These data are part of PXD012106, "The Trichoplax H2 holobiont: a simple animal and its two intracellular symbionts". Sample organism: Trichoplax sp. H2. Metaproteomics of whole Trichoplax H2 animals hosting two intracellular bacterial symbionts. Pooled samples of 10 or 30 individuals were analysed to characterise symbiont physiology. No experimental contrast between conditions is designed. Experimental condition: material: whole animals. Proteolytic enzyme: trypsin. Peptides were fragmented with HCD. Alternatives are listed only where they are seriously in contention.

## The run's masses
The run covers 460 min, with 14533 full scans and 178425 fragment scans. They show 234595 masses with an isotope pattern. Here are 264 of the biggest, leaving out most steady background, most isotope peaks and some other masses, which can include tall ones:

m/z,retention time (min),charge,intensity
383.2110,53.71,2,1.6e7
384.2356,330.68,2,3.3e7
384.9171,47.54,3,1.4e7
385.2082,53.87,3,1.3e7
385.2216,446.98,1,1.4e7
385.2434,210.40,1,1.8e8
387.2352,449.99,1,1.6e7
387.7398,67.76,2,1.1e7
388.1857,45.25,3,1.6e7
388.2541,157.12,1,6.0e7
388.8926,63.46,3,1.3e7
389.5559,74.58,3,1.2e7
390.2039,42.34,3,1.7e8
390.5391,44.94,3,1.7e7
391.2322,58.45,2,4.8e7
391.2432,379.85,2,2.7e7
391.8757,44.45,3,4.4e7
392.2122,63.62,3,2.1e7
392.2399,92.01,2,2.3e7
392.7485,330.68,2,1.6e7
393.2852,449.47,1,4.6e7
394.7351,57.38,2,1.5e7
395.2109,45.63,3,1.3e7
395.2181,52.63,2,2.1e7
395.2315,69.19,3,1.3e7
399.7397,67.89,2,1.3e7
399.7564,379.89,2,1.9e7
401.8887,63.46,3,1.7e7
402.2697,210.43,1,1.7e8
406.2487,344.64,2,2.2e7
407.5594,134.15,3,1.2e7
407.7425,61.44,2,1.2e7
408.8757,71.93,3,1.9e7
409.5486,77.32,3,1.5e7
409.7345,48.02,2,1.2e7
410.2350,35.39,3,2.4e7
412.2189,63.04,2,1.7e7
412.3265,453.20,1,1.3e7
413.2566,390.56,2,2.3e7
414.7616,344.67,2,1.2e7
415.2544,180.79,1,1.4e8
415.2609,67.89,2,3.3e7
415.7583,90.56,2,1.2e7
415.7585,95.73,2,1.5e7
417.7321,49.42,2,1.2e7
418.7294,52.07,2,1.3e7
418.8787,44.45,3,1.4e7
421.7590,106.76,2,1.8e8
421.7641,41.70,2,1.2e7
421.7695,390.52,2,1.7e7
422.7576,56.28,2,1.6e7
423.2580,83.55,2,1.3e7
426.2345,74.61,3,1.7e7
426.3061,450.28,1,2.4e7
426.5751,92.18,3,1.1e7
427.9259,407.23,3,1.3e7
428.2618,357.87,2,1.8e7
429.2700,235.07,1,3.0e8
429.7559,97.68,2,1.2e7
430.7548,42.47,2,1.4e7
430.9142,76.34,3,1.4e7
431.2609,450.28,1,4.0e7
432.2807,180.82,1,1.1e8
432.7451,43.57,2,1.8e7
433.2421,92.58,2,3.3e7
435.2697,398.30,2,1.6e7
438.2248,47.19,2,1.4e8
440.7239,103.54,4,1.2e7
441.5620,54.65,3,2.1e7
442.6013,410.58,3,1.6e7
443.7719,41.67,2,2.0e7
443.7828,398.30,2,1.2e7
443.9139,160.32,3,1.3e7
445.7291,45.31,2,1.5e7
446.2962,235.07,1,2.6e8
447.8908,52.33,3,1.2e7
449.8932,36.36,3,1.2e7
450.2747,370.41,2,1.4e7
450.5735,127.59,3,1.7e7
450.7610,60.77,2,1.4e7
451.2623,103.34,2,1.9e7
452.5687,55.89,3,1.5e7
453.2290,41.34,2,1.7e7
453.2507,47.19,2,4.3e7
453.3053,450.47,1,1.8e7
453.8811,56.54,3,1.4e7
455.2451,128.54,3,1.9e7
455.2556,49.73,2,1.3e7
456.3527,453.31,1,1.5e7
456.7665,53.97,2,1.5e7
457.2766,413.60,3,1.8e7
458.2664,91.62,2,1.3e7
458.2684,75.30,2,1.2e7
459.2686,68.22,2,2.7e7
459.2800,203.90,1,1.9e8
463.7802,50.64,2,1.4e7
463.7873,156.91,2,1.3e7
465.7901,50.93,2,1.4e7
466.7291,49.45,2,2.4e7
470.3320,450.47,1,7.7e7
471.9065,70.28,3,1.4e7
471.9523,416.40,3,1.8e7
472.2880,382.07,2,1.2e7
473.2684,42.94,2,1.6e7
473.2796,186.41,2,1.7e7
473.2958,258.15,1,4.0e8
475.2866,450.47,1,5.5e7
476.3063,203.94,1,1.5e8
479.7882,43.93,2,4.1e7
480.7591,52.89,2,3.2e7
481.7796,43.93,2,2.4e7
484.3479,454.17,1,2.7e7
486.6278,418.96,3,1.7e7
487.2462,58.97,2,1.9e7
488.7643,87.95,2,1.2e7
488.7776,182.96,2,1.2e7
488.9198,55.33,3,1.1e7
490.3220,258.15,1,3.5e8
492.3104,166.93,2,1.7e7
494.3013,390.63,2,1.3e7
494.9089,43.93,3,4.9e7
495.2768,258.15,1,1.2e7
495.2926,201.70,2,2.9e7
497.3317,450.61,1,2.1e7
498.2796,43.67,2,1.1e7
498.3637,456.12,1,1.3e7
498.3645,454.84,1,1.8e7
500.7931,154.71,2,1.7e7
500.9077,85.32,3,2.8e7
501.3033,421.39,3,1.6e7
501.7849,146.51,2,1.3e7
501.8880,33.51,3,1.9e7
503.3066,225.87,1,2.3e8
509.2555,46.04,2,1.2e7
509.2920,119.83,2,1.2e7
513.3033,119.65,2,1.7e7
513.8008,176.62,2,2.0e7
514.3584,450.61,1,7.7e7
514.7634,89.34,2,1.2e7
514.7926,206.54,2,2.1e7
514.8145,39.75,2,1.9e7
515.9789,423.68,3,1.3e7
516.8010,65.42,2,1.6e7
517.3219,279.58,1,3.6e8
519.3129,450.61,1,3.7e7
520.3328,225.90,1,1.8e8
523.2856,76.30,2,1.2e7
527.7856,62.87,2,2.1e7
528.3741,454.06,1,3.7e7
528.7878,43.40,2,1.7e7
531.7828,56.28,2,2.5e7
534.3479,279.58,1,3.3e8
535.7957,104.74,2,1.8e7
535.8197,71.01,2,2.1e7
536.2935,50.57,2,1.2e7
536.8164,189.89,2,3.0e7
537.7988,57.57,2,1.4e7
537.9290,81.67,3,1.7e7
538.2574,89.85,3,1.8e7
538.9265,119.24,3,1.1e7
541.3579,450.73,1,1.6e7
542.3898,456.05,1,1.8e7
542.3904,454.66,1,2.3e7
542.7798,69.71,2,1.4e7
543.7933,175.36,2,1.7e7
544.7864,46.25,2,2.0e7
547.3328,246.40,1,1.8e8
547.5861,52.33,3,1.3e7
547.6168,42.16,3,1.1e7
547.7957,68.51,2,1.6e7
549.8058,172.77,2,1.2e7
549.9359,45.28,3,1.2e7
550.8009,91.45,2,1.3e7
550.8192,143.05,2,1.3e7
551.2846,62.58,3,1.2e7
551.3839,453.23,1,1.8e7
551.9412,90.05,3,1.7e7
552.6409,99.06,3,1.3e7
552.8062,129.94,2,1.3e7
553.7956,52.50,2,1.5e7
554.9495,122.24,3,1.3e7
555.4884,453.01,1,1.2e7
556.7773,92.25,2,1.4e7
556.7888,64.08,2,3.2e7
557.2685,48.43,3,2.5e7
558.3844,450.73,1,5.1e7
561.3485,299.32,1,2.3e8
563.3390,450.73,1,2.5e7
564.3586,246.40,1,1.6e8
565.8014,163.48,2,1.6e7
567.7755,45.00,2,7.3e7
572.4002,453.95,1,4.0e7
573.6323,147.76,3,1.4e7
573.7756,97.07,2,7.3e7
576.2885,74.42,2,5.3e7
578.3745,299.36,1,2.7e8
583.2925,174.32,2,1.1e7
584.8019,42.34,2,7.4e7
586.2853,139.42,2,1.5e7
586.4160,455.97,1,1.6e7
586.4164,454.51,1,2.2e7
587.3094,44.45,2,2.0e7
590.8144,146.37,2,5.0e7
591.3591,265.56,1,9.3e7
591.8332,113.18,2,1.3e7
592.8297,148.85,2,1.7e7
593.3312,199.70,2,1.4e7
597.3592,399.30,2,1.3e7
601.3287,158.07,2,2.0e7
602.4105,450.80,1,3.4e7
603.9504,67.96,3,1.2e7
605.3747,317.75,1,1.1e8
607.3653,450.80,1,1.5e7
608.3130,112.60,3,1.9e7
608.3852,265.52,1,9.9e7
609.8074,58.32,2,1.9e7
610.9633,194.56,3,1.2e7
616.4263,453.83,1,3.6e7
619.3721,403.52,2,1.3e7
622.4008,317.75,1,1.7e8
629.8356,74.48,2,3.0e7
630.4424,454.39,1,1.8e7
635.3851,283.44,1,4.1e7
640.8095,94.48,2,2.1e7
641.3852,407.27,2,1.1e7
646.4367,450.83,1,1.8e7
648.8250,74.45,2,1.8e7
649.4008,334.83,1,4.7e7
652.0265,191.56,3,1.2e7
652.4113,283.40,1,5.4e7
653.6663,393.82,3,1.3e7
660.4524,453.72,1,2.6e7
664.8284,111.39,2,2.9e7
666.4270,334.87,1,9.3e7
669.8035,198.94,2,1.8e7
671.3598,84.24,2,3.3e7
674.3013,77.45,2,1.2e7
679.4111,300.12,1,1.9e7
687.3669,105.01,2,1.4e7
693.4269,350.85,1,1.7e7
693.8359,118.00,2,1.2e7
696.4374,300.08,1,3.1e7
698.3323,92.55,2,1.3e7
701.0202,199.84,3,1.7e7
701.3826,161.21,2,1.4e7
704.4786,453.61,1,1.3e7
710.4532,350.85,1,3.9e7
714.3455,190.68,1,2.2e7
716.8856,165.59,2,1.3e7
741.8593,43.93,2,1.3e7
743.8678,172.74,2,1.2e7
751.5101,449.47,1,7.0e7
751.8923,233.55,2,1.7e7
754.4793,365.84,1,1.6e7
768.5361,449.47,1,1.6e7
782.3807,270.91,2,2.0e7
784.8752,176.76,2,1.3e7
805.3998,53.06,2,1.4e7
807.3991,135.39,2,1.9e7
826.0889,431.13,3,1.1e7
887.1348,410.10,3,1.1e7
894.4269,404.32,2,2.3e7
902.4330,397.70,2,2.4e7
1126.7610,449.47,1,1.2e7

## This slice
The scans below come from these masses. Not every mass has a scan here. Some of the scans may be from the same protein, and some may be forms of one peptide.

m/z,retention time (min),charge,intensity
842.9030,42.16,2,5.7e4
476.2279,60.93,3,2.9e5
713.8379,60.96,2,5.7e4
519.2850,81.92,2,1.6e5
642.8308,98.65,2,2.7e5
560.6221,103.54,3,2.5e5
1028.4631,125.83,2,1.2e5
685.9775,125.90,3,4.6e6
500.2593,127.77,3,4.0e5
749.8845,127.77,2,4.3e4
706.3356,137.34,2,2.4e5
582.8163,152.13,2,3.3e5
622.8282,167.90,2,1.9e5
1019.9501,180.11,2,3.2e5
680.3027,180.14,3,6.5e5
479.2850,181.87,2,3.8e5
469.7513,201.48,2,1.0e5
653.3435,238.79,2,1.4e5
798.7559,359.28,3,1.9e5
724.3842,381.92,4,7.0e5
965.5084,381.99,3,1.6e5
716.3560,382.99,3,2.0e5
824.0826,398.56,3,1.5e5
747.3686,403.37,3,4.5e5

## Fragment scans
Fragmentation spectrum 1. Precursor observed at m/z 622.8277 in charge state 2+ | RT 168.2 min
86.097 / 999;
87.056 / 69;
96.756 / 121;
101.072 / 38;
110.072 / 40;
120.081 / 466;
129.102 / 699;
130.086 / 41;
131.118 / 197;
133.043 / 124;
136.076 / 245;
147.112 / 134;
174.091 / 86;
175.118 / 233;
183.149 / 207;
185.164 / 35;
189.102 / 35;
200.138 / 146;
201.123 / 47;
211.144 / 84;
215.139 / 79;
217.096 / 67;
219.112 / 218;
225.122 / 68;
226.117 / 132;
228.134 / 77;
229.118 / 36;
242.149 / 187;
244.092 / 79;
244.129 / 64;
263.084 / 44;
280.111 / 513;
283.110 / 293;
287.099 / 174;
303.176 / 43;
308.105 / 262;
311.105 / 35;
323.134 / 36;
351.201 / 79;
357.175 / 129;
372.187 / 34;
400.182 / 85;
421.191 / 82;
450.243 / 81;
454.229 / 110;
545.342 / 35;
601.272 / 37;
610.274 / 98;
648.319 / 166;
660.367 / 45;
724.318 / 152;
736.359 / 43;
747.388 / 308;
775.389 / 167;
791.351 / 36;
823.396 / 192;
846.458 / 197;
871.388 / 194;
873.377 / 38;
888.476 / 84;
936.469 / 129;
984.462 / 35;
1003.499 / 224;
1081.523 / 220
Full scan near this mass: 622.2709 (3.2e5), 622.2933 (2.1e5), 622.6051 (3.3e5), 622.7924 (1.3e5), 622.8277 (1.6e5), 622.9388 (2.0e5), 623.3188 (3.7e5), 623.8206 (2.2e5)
Ranked matches:
1) LQDIDDGSLIR, probability 99%
Source protein: Clu domain-containing protein (TRIADDRAFT_28748, B3S4I9, Trichoplax adhaerens)
Fragment matches: imm L/I at 86.097, imm Q at 101.072, y1 at 175.118, b2-NH3 at 225.122, b2 at 242.149, b3 at 357.175, y5 at 545.342, y6 at 660.367, y7 at 775.389, y8 at 888.476, y9 at 1003.499
Another precursor seems to contribute: M[Oxidation]YDDDKPIFNC[Carbamidomethyl]FQR [z=3] - y2 at 303.176, b2 at 311.105, y3 at 450.243, y4 at 610.274, y5 at 724.318, y6 at 871.388, y7 at 984.462, y8 at 1081.523

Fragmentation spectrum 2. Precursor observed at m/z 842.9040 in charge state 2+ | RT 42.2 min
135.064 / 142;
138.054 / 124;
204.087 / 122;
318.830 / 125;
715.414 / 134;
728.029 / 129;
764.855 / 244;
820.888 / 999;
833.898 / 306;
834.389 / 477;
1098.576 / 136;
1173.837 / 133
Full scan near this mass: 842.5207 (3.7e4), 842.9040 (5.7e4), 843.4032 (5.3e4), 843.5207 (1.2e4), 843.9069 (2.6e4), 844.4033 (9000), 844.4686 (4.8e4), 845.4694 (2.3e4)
Ranked matches:
1) [Gln->pyro-Glu]-QAQINALEDELQDSK, probability 40%
2) none of these, probability 60%
Source protein: Kinesin-like protein (TRIADDRAFT_54045, B3RQY5, Trichoplax adhaerens), if the peptide is right
Fragment matches: precursor-H2O²⁺ at 833.898, y7 at 834.389

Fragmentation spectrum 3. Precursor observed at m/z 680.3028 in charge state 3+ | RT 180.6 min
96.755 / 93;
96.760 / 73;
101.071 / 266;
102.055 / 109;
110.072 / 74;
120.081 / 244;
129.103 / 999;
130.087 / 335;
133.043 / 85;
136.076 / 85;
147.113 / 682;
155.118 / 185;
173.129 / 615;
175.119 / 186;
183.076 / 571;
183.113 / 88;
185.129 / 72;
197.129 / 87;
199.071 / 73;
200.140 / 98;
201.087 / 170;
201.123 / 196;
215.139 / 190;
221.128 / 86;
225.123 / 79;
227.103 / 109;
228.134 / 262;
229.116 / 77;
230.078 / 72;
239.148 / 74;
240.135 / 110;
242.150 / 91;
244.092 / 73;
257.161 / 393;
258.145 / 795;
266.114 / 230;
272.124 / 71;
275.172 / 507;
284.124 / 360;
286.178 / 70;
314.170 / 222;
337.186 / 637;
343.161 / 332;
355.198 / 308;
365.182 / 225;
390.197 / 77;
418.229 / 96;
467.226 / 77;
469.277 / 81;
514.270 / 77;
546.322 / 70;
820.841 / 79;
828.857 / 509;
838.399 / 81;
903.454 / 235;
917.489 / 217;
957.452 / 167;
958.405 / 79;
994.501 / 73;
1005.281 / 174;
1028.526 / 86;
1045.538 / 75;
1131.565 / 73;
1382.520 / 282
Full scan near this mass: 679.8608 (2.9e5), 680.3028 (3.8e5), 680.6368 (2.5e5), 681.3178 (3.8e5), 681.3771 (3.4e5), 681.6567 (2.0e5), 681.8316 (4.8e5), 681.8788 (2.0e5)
Ranked matches:
1) [Gln->pyro-Glu]-QATVGDC[Carbamidomethyl]NTDRPGFFDQK, probability 90%
Source protein: ACB domain-containing protein (TRIADDRAFT_35747, B3RQT0, Trichoplax adhaerens)
Fragment matches: imm Q at 101.071, imm F at 120.081, y1-H2O at 129.103, y1-NH3 at 130.087, imm C(cam) at 133.043, y1 at 147.113, b2 at 183.076, y2-H2O at 257.161, y2-NH3 at 258.145, b3-H2O at 266.114, int VGD at 272.124, y2 at 275.172, b3 at 284.124, b4-H2O at 365.182, y3 at 390.197, y14²⁺ at 828.857, y7 at 838.399, y8 at 994.501

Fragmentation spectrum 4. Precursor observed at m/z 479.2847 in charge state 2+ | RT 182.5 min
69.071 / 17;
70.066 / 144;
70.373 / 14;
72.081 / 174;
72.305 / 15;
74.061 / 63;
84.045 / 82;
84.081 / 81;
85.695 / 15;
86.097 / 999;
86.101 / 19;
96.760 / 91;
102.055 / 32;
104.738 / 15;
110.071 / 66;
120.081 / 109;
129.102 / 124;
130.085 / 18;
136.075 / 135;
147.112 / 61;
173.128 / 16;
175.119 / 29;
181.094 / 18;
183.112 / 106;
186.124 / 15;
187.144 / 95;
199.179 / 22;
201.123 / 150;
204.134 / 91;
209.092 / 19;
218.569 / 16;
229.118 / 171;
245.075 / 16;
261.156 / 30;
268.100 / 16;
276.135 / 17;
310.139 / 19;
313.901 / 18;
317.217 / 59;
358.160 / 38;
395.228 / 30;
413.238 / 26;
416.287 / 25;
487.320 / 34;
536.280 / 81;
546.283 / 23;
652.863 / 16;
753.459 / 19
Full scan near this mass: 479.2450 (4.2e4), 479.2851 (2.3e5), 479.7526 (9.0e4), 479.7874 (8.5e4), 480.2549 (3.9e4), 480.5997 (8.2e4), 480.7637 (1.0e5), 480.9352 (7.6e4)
Ranked matches:
1) LDELAVIGK, probability 99%
Source protein: Clu domain-containing protein (TRIADDRAFT_28748, B3S4I9, Trichoplax adhaerens)
Fragment matches: imm V at 72.081, imm E-H2O at 84.045, imm K-NH3 at 84.081, imm L/I at 86.097, imm E at 102.055, y1-H2O at 129.102, y1-NH3 at 130.085, y1 at 147.112, y2-H2O at 186.124, a2 at 201.123, y2 at 204.134, b2 at 229.118, int DE at 245.075, y3 at 317.217, b3 at 358.160, int ELAV at 413.238, y4 at 416.287, y5 at 487.320

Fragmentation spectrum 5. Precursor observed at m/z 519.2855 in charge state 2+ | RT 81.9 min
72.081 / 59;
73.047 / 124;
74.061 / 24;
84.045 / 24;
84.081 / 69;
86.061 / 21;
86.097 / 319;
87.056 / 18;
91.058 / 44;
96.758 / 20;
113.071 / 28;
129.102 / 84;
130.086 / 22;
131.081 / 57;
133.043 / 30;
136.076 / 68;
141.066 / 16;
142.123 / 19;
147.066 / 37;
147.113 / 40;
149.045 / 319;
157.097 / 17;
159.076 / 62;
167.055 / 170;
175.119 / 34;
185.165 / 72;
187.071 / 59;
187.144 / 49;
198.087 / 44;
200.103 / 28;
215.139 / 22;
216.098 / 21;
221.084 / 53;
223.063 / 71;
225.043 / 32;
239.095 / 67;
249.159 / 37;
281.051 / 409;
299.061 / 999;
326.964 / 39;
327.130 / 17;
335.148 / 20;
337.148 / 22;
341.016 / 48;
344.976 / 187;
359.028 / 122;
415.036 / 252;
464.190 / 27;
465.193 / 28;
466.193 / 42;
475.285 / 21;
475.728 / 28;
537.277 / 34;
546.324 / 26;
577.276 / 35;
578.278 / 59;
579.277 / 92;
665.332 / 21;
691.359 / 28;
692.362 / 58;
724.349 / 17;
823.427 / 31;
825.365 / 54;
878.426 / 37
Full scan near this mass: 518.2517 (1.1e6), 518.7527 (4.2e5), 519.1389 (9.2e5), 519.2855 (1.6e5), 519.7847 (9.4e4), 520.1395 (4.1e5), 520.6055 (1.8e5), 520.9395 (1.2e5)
Ranked matches:
1) LTNYATNIK, probability 90%
Source protein: Myotubularin phosphatase domain-containing protein (TRIADDRAFT_28926, B3S431, Trichoplax adhaerens)
Fragment matches: imm T at 74.061, imm K-NH3 at 84.081, imm L/I at 86.097, imm N at 87.056, y1-H2O at 129.102, y1-NH3 at 130.086, imm Y at 136.076, y1 at 147.113, a2 at 187.144, b2 at 215.139, y4 at 475.285, y5 at 546.324, y6-NH3 at 692.362, y7 at 823.427

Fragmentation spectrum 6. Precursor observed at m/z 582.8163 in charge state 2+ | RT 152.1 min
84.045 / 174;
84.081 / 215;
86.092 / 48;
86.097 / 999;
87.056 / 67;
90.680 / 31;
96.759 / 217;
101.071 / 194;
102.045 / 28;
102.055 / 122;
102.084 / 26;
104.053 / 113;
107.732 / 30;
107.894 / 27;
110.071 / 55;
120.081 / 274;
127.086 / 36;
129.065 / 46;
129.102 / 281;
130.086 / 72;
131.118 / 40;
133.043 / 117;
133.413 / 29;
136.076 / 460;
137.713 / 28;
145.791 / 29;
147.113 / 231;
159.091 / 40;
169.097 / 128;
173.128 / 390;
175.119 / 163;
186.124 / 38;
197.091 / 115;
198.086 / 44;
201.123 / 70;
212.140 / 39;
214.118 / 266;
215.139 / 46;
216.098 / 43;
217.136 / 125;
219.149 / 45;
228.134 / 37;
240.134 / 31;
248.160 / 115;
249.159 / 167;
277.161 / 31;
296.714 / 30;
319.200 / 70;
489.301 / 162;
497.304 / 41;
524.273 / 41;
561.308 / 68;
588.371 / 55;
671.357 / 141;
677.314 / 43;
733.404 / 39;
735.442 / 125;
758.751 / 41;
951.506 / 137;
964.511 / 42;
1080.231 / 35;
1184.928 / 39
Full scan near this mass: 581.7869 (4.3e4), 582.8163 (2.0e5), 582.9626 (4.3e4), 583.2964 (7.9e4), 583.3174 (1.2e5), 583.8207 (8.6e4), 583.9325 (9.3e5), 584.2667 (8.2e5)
Ranked matches:
1) VNTDFVAVATK, probability 99%
Source protein: Clu domain-containing protein (TRIADDRAFT_28748, B3S4I9, Trichoplax adhaerens)
Fragment matches: imm K-NH3 at 84.081, imm N at 87.056, imm F at 120.081, y1-H2O at 129.102, y1-NH3 at 130.086, y1 at 147.113, a2 at 186.124, b2-NH3 at 197.091, b2 at 214.118, y2 at 248.160, y3 at 319.200, y5 at 489.301, y10-H2O²⁺ at 524.273, y6 at 588.371, y7 at 735.442, y9 at 951.506

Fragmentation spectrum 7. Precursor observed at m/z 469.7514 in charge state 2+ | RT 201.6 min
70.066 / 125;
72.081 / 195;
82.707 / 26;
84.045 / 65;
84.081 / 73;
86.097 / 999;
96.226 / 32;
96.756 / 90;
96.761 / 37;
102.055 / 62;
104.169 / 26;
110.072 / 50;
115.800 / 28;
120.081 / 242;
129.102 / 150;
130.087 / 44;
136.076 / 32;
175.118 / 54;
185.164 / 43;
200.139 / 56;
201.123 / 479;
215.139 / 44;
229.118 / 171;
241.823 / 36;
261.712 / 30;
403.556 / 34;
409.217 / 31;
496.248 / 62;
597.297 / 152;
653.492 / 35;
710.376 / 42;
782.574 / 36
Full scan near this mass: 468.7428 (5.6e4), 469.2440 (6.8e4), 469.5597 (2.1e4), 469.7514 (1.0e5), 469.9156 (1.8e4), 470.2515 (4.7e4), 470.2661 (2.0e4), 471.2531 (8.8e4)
Ranked matches:
1) DLLTSFSR, probability 99%
Source protein: Clu domain-containing protein (TRIADDRAFT_28748, B3S4I9, Trichoplax adhaerens)
Fragment matches: imm L/I at 86.097, imm F at 120.081, y1 at 175.118, a2 at 201.123, int LT at 215.139, b2 at 229.118, y3 at 409.217, y4 at 496.248, y5 at 597.297, y6 at 710.376

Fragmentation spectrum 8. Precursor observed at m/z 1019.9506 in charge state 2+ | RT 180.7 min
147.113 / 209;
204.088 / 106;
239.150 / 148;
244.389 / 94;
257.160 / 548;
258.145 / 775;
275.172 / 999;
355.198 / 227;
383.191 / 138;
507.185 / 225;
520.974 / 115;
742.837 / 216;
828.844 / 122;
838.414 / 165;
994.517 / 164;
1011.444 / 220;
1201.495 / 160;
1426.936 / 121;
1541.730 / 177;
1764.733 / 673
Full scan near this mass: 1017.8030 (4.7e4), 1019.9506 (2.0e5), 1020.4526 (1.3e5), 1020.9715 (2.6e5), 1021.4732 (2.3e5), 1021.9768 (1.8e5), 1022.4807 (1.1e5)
Same neutral mass as scan 3, at another charge and at about the same time. The peaks in common include that scan's y1, y2, y7, y8 and y14²⁺.
Ranked matches:
1) [Gln->pyro-Glu]-QATVGDC[Carbamidomethyl]NTDRPGFFDQK, probability 90%
Source protein: ACB domain-containing protein (TRIADDRAFT_35747, B3RQT0, Trichoplax adhaerens)
Fragment matches: y1 at 147.113, y2-H2O at 257.160, y2-NH3 at 258.145, y2 at 275.172, a4 at 355.198, b4 at 383.191, y12²⁺ at 742.837, y14²⁺ at 828.844, y7 at 838.414, y8 at 994.517, precursor-NH3²⁺ at 1011.444, b11 at 1201.495, b16 at 1764.733

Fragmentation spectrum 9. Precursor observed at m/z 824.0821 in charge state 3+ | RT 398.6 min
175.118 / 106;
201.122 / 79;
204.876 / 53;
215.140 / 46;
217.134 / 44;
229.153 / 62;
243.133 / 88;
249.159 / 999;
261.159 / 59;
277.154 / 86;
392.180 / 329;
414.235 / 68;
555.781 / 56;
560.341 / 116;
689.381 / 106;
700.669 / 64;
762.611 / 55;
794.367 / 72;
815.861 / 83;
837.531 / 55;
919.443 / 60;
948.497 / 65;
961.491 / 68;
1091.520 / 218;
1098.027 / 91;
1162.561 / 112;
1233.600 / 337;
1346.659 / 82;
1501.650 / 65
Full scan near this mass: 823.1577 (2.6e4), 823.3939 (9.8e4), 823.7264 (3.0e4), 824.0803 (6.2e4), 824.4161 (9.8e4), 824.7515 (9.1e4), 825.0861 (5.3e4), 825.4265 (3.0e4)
Ranked matches:
1) YIDLTFEELLAAATDDEPTSKK, probability 90%
Source protein: C3H1-type domain-containing protein (TRIADDRAFT_60469, B3S8A6, Trichoplax adhaerens)
Fragment matches: int LT at 215.140, int EL at 243.133, a2 at 249.159, b2 at 277.154, b3 at 392.180, int PTSK at 414.235, y5 at 560.341, y6 at 689.381, y8 at 919.443, y10 at 1091.520, y11 at 1162.561, y12 at 1233.600, y13 at 1346.659

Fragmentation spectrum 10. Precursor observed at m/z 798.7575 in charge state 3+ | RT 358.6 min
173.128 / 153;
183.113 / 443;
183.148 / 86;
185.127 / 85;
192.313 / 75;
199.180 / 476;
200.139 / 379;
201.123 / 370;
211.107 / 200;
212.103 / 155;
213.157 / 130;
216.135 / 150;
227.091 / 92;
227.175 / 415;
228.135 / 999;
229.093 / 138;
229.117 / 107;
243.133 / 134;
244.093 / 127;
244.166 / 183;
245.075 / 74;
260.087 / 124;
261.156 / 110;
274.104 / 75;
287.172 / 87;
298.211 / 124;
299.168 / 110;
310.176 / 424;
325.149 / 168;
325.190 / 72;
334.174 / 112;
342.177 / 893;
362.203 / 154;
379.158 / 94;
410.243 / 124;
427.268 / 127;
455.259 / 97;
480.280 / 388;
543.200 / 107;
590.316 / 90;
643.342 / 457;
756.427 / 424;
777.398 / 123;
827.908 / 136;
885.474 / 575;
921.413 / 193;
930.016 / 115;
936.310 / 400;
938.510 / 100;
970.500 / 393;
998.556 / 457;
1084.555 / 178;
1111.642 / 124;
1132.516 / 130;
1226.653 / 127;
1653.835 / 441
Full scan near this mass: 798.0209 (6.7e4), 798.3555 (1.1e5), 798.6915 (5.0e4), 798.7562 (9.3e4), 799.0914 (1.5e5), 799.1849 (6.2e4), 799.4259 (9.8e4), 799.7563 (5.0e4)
Ranked matches:
1) INNLASKPSNEDLLEIYGLYK, probability 99%
Source protein: ACB domain-containing protein (TRIADDRAFT_35747, B3RQT0, Trichoplax adhaerens)
Fragment matches: int LA at 185.127, int LL-CO at 199.180, a2 at 200.139, int DL-CO at 201.123, b2-NH3 at 211.107, int SK at 216.135, int LL at 227.175, b2 at 228.135, int NN at 229.093, int DL at 229.117, int LE at 243.133, int NE at 244.093, int ED at 245.075, int ASK at 287.172, y2 at 310.176, b3-NH3 at 325.149, int IYG at 334.174, b3 at 342.177, a4 at 427.268, b4 at 455.259, y4 at 480.280, int PSNED at 543.200, y5 at 643.342, y6 at 756.427, y7 at 885.474, y17²⁺ at 970.500, y8 at 998.556, y9 at 1111.642, y10 at 1226.653, y14 at 1653.835

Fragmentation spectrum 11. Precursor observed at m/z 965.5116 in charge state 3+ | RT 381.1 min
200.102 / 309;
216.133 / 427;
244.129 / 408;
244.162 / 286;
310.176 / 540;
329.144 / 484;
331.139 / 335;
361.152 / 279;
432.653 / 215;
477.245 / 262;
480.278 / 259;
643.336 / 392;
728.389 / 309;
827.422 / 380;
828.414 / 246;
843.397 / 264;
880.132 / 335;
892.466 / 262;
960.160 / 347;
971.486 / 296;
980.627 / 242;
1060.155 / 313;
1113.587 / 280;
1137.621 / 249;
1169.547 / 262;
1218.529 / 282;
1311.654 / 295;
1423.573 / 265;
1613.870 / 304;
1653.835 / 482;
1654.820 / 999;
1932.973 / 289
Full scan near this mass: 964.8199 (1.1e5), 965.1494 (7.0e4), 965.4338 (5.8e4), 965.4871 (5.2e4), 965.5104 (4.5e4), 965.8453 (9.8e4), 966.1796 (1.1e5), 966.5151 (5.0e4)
Compared with scan 10, this peptide measures about 500.26 Da heavier. Shared peaks include scan 10's y2, y4, y5 and y14. Moved by the same mass: scan 10's b2 to 728.389 (b7 here).
Ranked matches:
1) SAVDKINNLASKPSNEDLLEIYGLYK, probability 60%
2) none of these, probability 40%
Source protein: ACB domain-containing protein (TRIADDRAFT_35747, B3RQT0, Trichoplax adhaerens), if the peptide is right
Fragment matches: y2 at 310.176, y4 at 480.278, y5 at 643.336, b7 at 728.389, y14²⁺ at 827.422, b11 at 1113.587, y14 at 1653.835

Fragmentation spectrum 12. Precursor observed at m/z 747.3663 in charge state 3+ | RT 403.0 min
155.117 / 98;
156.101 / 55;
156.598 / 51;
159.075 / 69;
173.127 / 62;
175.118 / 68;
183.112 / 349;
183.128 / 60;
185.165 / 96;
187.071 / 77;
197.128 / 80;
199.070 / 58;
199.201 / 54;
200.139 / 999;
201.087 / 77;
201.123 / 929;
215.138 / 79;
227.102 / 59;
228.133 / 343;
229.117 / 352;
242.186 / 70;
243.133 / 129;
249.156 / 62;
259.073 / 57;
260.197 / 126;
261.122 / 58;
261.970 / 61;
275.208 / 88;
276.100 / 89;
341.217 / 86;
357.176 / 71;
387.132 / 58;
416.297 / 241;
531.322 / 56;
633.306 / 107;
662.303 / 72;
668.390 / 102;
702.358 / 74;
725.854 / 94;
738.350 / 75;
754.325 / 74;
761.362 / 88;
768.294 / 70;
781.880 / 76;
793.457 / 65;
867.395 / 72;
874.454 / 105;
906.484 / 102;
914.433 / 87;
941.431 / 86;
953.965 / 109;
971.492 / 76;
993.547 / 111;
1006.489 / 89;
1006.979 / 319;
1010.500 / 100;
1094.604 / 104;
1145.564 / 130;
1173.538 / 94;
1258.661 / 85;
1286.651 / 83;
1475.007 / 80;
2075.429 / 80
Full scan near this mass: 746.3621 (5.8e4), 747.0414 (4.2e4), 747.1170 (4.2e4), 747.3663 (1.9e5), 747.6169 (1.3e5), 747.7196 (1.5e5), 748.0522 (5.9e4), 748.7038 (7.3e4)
Ranked matches:
1) NLLQDMHEIGDVLQDEELK with an M+1 precursor, probability 70%
2) NLLQ[Deamidated]DMHEIGDVLQDEELK, probability 20%
Source protein: Kinesin-like protein (TRIADDRAFT_54045, B3RQY5, Trichoplax adhaerens)
Fragment matches (top candidate): a2 at 200.139, b2 at 228.133, y2-H2O at 242.186, y2 at 260.197, b3 at 341.217, int LQD at 357.176, y5 at 633.306, y6 at 761.362, y7 at 874.454, y16-NH3²⁺ at 941.431, y17²⁺ at 1006.489, y10 at 1145.564, y11 at 1258.661

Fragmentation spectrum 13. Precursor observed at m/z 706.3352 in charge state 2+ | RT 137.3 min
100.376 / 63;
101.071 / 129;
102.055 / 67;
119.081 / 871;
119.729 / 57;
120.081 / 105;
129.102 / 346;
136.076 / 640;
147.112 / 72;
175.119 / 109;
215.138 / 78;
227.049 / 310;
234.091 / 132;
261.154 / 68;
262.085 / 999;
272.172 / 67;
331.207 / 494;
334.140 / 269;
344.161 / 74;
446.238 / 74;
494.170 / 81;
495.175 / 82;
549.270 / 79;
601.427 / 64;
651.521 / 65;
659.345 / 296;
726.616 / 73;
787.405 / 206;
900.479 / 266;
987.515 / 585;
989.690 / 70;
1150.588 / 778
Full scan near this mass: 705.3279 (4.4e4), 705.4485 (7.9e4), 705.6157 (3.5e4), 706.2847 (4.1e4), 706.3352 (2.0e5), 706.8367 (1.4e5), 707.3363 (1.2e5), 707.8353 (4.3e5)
Ranked matches:
1) TC[Carbamidomethyl]YSLQNVDGVR, probability 99%
Source protein: Clu domain-containing protein (TRIADDRAFT_28748, B3S4I9, Trichoplax adhaerens)
Fragment matches: imm Q at 101.071, imm Y at 136.076, y1 at 175.119, a2 at 234.091, b2 at 262.085, y3 at 331.207, y4 at 446.238, b4-H2O at 494.170, y6 at 659.345, y7 at 787.405, y8 at 900.479, y9 at 987.515, y10 at 1150.588

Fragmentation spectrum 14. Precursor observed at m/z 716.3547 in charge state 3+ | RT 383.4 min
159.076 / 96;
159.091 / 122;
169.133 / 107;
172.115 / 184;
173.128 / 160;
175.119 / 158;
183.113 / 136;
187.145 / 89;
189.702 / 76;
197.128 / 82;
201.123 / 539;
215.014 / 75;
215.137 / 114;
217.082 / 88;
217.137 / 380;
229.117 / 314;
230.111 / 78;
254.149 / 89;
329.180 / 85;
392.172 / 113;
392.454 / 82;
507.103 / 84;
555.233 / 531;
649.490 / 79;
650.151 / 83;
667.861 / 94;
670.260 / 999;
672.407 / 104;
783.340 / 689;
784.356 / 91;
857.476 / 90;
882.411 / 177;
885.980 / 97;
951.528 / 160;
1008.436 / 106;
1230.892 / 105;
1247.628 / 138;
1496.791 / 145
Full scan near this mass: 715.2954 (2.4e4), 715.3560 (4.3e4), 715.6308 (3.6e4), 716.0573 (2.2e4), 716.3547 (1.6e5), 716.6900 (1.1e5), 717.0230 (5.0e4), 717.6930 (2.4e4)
Ranked matches:
1) LDVDGLHTLETAVIDYC[Carbamidomethyl]GR, probability 90%
Source protein: Clu domain-containing protein (TRIADDRAFT_28748, B3S4I9, Trichoplax adhaerens)
Fragment matches: y1 at 175.119, int TL-CO at 187.145, int TL-H2O at 197.128, a2 at 201.123, int TL at 215.137, b2 at 229.117, y3 at 392.172, y4 at 555.233, y5 at 670.260, y6 at 783.340, y7 at 882.411, b12-H2O at 1247.628

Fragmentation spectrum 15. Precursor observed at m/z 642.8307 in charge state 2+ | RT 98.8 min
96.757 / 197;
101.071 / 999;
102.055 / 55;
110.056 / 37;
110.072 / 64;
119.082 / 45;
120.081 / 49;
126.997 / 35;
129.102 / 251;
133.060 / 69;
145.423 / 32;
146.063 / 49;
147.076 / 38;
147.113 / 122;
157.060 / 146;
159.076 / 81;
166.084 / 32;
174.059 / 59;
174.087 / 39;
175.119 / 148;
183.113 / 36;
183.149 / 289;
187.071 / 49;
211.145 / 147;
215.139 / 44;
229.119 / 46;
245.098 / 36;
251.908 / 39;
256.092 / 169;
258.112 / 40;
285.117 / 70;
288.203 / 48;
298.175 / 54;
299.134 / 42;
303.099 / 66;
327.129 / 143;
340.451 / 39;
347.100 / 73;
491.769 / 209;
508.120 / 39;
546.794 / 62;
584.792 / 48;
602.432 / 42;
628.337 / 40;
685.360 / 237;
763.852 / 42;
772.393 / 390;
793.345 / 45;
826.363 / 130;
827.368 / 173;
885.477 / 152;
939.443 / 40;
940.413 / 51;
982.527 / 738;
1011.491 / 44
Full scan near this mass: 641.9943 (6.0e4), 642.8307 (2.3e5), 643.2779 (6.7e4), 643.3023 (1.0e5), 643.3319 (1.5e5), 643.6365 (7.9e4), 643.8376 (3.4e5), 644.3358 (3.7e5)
Ranked matches:
1) SSQPLSGPNELR, probability 99%
Source protein: Myotubularin phosphatase domain-containing protein (TRIADDRAFT_28926, B3S431, Trichoplax adhaerens)
Fragment matches: imm Q at 101.071, imm E at 102.055, a2 at 147.076, b2-H2O at 157.060, y1 at 175.119, b3-H2O at 285.117, y2 at 288.203, int PLS at 298.175, y9²⁺ at 491.769, y10-H2O²⁺ at 546.794, y5 at 628.337, y6 at 685.360, y7 at 772.393, y8 at 885.477, y9 at 982.527

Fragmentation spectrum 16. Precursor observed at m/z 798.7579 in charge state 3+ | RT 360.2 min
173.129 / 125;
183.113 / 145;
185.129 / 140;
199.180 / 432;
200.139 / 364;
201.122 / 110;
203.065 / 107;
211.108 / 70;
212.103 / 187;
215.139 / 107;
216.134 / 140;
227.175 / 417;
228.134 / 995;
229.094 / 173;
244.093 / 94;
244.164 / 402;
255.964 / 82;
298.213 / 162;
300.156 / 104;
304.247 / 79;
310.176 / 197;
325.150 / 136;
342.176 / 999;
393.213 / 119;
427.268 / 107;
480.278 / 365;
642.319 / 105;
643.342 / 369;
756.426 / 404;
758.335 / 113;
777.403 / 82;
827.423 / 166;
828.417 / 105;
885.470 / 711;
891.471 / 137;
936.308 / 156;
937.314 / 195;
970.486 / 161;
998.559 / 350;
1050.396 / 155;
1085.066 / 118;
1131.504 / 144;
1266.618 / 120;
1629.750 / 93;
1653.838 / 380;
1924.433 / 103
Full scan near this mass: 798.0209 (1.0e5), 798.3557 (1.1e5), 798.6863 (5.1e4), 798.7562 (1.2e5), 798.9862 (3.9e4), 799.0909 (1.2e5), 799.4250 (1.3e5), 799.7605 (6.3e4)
Same precursor as scan 10, but 2 min later. Shared peaks include that scan's y2, y4, y5, y6, y7, y8, y14 and y17²⁺.
Ranked matches:
1) INNLASKPSNEDLLEIYGLYK, probability 99%
Source protein: ACB domain-containing protein (TRIADDRAFT_35747, B3RQT0, Trichoplax adhaerens)
Fragment matches: int LA at 185.129, int LL-CO at 199.180, a2 at 200.139, b2-NH3 at 211.108, int SK at 216.134, int LL at 227.175, b2 at 228.134, int NN at 229.094, int NE at 244.093, y2 at 310.176, b3-NH3 at 325.150, b3 at 342.176, y4 at 480.278, b12²⁺ at 642.319, y5 at 643.342, y6 at 756.426, y14²⁺ at 827.423, y7 at 885.470, y15²⁺ at 891.471, y17²⁺ at 970.486, y8 at 998.559, y14 at 1653.838

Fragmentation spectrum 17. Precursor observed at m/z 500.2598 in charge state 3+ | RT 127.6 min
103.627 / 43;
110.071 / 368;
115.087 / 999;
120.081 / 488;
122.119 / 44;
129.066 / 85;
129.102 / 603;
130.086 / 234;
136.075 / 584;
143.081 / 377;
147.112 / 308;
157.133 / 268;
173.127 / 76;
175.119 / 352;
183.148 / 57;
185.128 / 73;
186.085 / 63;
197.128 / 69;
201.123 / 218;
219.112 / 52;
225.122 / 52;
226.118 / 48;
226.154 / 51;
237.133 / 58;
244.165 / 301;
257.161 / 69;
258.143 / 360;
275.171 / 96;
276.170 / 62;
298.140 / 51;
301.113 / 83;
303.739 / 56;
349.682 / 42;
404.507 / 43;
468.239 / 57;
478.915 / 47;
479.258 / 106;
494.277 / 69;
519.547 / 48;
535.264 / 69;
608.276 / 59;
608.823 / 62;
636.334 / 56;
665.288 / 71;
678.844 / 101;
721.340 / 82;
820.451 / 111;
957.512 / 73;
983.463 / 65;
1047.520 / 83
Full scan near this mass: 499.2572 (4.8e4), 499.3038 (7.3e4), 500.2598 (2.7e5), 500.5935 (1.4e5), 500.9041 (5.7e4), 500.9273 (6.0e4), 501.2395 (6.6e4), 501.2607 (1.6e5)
Ranked matches:
1) AAGQDVHAIDFVQK, probability 90%
Source protein: Clu domain-containing protein (TRIADDRAFT_28748, B3S4I9, Trichoplax adhaerens)
Fragment matches: imm H at 110.071, a2 at 115.087, imm F at 120.081, int AG at 129.066, y1-H2O at 129.102, y1-NH3 at 130.086, b2 at 143.081, y1 at 147.112, int AI-CO at 157.133, int AI at 185.128, int GQ at 186.085, int VH at 237.133, y2-H2O at 257.161, y2-NH3 at 258.143, y2 at 275.171, int GQD at 301.113, y8²⁺ at 479.258, y5 at 636.334, y12²⁺ at 678.844, y7 at 820.451, y8 at 957.512

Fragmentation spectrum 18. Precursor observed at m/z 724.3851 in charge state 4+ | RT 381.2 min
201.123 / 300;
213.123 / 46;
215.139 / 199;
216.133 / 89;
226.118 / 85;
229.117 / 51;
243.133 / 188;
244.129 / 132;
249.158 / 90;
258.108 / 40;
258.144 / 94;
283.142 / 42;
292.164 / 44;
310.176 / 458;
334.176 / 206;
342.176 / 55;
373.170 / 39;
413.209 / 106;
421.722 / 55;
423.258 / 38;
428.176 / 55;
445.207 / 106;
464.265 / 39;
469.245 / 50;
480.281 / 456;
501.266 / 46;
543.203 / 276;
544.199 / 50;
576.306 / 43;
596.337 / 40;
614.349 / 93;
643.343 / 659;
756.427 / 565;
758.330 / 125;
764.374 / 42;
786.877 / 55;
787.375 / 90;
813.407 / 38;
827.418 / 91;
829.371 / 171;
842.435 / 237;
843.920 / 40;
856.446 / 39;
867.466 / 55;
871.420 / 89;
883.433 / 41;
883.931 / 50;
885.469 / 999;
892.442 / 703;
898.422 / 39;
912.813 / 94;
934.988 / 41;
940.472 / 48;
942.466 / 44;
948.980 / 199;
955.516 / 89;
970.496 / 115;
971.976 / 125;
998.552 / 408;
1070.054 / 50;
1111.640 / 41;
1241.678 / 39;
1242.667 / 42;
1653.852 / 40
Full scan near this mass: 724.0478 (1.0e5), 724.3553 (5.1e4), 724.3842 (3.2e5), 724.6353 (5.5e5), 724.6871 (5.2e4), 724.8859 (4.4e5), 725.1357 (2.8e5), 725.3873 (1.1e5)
Compared with scan 16, the neutral mass is about 500.26 Da heavier. Shared peaks include scan 16's y4, y5, y6, y7, y8, y14, y14²⁺ and y17²⁺. Moved by the same mass, divided by the ion's charge: scan 16's b3 to 842.435 (b8 here), b12²⁺ to 892.442 (b17²⁺ here).
Ranked matches:
1) SAVDKINNLASKPSNEDLLEIYGLYK, probability 99%
Source protein: ACB domain-containing protein (TRIADDRAFT_35747, B3RQT0, Trichoplax adhaerens)
Fragment matches: int DL-CO at 201.123, int LE-CO at 215.139, int SK at 216.133, int DL at 229.117, int LE at 243.133, int DK at 244.129, b3 at 258.144, y2-H2O at 292.164, y2 at 310.176, int IYG at 334.176, int INN at 342.176, b4 at 373.170, b8-NH3²⁺ at 413.209, b8²⁺ at 421.722, y3 at 423.258, int PSNE at 428.176, y4 at 480.281, b5 at 501.266, int PSNED at 543.203, b6-H2O at 596.337, b6 at 614.349, y5 at 643.343, y6 at 756.427, y14²⁺ at 827.418, b8 at 842.435, y7-H2O at 867.466, b17-H2O²⁺ at 883.433, b17-NH3²⁺ at 883.931, y7 at 885.469, b17²⁺ at 892.442, y24³⁺ at 912.813, y16²⁺ at 934.988, b18-NH3²⁺ at 940.472, b18²⁺ at 948.980, b9 at 955.516, y17²⁺ at 970.496, y8 at 998.552, b20²⁺ at 1070.054, y9 at 1111.640, b12 at 1241.678, y14 at 1653.852

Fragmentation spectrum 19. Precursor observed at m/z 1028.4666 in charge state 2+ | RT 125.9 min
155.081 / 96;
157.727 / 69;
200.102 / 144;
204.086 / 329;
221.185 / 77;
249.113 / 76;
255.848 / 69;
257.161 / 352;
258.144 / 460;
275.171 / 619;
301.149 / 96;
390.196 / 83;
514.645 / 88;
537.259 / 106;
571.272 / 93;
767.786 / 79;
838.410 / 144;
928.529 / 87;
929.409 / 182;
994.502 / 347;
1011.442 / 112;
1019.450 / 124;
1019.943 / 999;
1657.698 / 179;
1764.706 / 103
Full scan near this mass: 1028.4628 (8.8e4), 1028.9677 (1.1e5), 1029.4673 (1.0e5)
Compared with scan 8, the neutral mass is about 17.03 Da heavier. The peaks in common include scan 8's y2, y7 and y8.
Ranked matches:
1) QATVGDC[Carbamidomethyl]NTDRPGFFDQK, probability 90%
Source protein: ACB domain-containing protein (TRIADDRAFT_35747, B3RQT0, Trichoplax adhaerens)
Fragment matches: int PG at 155.081, b2 at 200.102, y2-H2O at 257.161, y2-NH3 at 258.144, y2 at 275.171, b3 at 301.149, y3 at 390.196, y4 at 537.259, y7 at 838.410, y8 at 994.502, precursor-H2O²⁺ at 1019.450, precursor-NH3²⁺ at 1019.943, b16-NH3 at 1764.706

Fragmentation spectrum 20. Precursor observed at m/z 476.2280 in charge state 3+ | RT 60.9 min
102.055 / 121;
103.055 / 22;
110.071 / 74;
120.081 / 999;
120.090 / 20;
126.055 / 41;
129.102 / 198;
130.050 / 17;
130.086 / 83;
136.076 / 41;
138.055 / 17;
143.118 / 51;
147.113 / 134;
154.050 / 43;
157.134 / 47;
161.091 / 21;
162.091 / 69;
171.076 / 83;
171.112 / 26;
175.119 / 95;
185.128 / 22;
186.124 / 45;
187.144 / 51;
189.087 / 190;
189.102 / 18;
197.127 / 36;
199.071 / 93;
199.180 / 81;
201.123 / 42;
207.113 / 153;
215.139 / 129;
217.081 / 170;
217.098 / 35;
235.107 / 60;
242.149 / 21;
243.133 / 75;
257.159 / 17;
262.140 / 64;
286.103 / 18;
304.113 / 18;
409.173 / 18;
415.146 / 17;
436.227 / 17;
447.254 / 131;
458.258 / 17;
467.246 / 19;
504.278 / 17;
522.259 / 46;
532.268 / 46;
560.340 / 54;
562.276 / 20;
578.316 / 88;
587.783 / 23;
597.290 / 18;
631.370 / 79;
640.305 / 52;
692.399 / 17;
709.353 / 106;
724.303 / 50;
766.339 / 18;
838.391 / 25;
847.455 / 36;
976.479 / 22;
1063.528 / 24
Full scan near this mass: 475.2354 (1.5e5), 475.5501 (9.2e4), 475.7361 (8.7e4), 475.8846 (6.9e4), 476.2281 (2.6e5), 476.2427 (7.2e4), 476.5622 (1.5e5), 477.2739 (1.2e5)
Ranked matches:
1) FSESESEALGKDK, probability 99%
Source protein: Clu domain-containing protein (TRIADDRAFT_28748, B3S4I9, Trichoplax adhaerens)
Fragment matches: imm E at 102.055, imm F at 120.081, y1-H2O at 129.102, y1-NH3 at 130.086, int LG-CO at 143.118, y1 at 147.113, int AL-CO at 157.134, int LG at 171.112, int AL at 185.128, int GK at 186.124, int SE-CO at 189.087, int SE-H2O at 199.071, a2 at 207.113, int SE at 217.081, b2-H2O at 217.098, b2 at 235.107, int ALG at 242.149, y2 at 262.140, int SES-H2O at 286.103, int SES at 304.113, y4 at 447.254, y10²⁺ at 532.268, y5 at 560.340, y11-H2O²⁺ at 587.783, y6 at 631.370, y12²⁺ at 640.305, y8 at 847.455, y9 at 976.479, y10 at 1063.528

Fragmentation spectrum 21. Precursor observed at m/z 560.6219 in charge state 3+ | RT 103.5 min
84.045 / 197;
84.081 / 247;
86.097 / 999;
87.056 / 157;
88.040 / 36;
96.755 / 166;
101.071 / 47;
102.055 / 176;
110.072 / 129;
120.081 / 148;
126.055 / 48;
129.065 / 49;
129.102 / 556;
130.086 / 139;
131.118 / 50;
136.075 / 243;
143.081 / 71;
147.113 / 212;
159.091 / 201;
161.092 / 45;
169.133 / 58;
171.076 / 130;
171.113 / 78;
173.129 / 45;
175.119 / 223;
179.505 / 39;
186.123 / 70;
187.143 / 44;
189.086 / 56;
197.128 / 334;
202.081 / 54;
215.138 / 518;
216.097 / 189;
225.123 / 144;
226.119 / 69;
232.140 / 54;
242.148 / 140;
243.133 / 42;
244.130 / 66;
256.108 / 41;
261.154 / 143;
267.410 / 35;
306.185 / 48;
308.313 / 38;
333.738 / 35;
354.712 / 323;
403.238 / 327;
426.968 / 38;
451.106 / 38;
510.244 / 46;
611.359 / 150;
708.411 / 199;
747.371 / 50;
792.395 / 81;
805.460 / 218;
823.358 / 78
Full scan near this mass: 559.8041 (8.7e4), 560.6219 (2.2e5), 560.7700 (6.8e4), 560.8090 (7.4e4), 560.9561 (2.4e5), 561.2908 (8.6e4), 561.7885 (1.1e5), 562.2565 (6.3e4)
Ranked matches:
1) ELSTSGWNPPPPNRK, probability 90%
Source protein: Clu domain-containing protein (TRIADDRAFT_28748, B3S4I9, Trichoplax adhaerens)
Fragment matches: imm E-H2O at 84.045, imm K-NH3 at 84.081, imm L/I at 86.097, imm N at 87.056, a1 at 102.055, y1-H2O at 129.102, y1-NH3 at 130.086, y1 at 147.113, imm W at 159.091, int ST-CO at 161.092, int ST-H2O at 171.076, int ST at 189.086, a2 at 215.138, b2-H2O at 225.123, b2 at 243.133, y5²⁺ at 306.185, y6²⁺ at 354.712, y7²⁺ at 403.238, y5 at 611.359, y6 at 708.411, y7 at 805.460

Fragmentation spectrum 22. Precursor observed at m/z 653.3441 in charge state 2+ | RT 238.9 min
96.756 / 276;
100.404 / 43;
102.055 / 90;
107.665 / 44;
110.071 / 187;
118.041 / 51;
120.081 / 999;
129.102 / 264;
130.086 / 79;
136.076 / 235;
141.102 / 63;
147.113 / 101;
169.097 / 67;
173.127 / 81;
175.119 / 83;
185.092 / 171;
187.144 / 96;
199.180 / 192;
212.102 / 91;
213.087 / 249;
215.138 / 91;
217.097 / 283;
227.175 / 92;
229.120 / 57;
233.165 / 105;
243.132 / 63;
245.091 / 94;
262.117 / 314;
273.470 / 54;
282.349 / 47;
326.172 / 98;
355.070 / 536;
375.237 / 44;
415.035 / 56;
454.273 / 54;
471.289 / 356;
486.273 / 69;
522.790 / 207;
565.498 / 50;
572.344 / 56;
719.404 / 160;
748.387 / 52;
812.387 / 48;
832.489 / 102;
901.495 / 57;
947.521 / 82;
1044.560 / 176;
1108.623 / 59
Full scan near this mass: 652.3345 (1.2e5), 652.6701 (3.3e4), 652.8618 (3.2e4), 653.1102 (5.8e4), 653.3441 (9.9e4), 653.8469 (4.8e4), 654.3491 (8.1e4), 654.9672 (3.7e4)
Ranked matches:
1) FNPDLFTPNIK, probability 99%
Source protein: Clu domain-containing protein (TRIADDRAFT_28748, B3S4I9, Trichoplax adhaerens)
Fragment matches: imm F at 120.081, y1-H2O at 129.102, y1-NH3 at 130.086, y1 at 147.113, int PD-CO at 185.092, int NP at 212.102, int PD at 213.087, b2-NH3 at 245.091, b2 at 262.117, int PDL at 326.172, y4-NH3 at 454.273, y4 at 471.289, y9²⁺ at 522.790, y5 at 572.344, y6 at 719.404, y7 at 832.489, y8 at 947.521, y9 at 1044.560

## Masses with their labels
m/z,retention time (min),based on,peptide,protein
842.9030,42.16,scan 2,[Gln->pyro-Glu]-QAQINALEDELQDSK (only a guess),"Kinesin-like protein (B3RQY5), if the peptide is right"
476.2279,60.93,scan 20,FSESESEALGKDK,Clu domain-containing protein (B3S4I9)
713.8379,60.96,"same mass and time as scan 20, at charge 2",FSESESEALGKDK,Clu domain-containing protein (B3S4I9)
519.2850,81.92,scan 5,LTNYATNIK,Myotubularin phosphatase domain-containing protein (B3S431)
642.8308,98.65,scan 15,SSQPLSGPNELR,Myotubularin phosphatase domain-containing protein (B3S431)
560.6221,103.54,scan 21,ELSTSGWNPPPPNRK,Clu domain-containing protein (B3S4I9)
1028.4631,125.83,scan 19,QATVGDC[Carbamidomethyl]NTDRPGFFDQK,ACB domain-containing protein (B3RQT0)
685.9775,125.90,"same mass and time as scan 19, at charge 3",QATVGDC[Carbamidomethyl]NTDRPGFFDQK,ACB domain-containing protein (B3RQT0)
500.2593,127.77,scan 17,AAGQDVHAIDFVQK,Clu domain-containing protein (B3S4I9)
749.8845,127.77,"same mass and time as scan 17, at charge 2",AAGQDVHAIDFVQK,Clu domain-containing protein (B3S4I9)
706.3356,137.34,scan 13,TC[Carbamidomethyl]YSLQNVDGVR,Clu domain-containing protein (B3S4I9)
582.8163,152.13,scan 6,VNTDFVAVATK,Clu domain-containing protein (B3S4I9)
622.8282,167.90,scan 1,LQDIDDGSLIR,Clu domain-containing protein (B3S4I9)
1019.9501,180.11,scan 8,[Gln->pyro-Glu]-QATVGDC[Carbamidomethyl]NTDRPGFFDQK,ACB domain-containing protein (B3RQT0)
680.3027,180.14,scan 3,[Gln->pyro-Glu]-QATVGDC[Carbamidomethyl]NTDRPGFFDQK,ACB domain-containing protein (B3RQT0)
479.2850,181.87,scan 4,LDELAVIGK,Clu domain-containing protein (B3S4I9)
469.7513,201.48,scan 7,DLLTSFSR,Clu domain-containing protein (B3S4I9)
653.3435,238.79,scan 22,FNPDLFTPNIK,Clu domain-containing protein (B3S4I9)
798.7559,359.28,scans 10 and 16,INNLASKPSNEDLLEIYGLYK,ACB domain-containing protein (B3RQT0)
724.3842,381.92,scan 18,SAVDKINNLASKPSNEDLLEIYGLYK,ACB domain-containing protein (B3RQT0)
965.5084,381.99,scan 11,SAVDKINNLASKPSNEDLLEIYGLYK (uncertain),"ACB domain-containing protein (B3RQT0), if the peptide is right"
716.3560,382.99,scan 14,LDVDGLHTLETAVIDYC[Carbamidomethyl]GR,Clu domain-containing protein (B3S4I9)
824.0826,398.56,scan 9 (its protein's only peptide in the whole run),YIDLTFEELLAAATDDEPTSKK,C3H1-type domain-containing protein (B3S8A6) (rests on one peptide)
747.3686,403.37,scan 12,NLLQDMHEIGDVLQDEELK with an M+1 precursor (uncertain),Kinesin-like protein (B3RQY5)

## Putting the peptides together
- Scans 1, 4, 6, 7, 13, 14, 17, 20, 21 and 22: 10 peptides of Clu domain-containing protein (TRIADDRAFT_28748, B3S4I9, Trichoplax adhaerens). These scans cover residues 24-55, 75-82, 153-167, 321-331, 384-416 and 640-663 of its 1137 residues.
- Scans 3, 8, 10, 16, 18 and 19: 3 peptides of ACB domain-containing protein (TRIADDRAFT_35747, B3RQT0, Trichoplax adhaerens). These scans cover residues 7-50 of its 80 residues. Scan 11 may belong here too.
- Scans 5 and 15: 2 peptides of Myotubularin phosphatase domain-containing protein (TRIADDRAFT_28926, B3S431, Trichoplax adhaerens). These scans cover residues 203-214 and 239-247 of its 509 residues.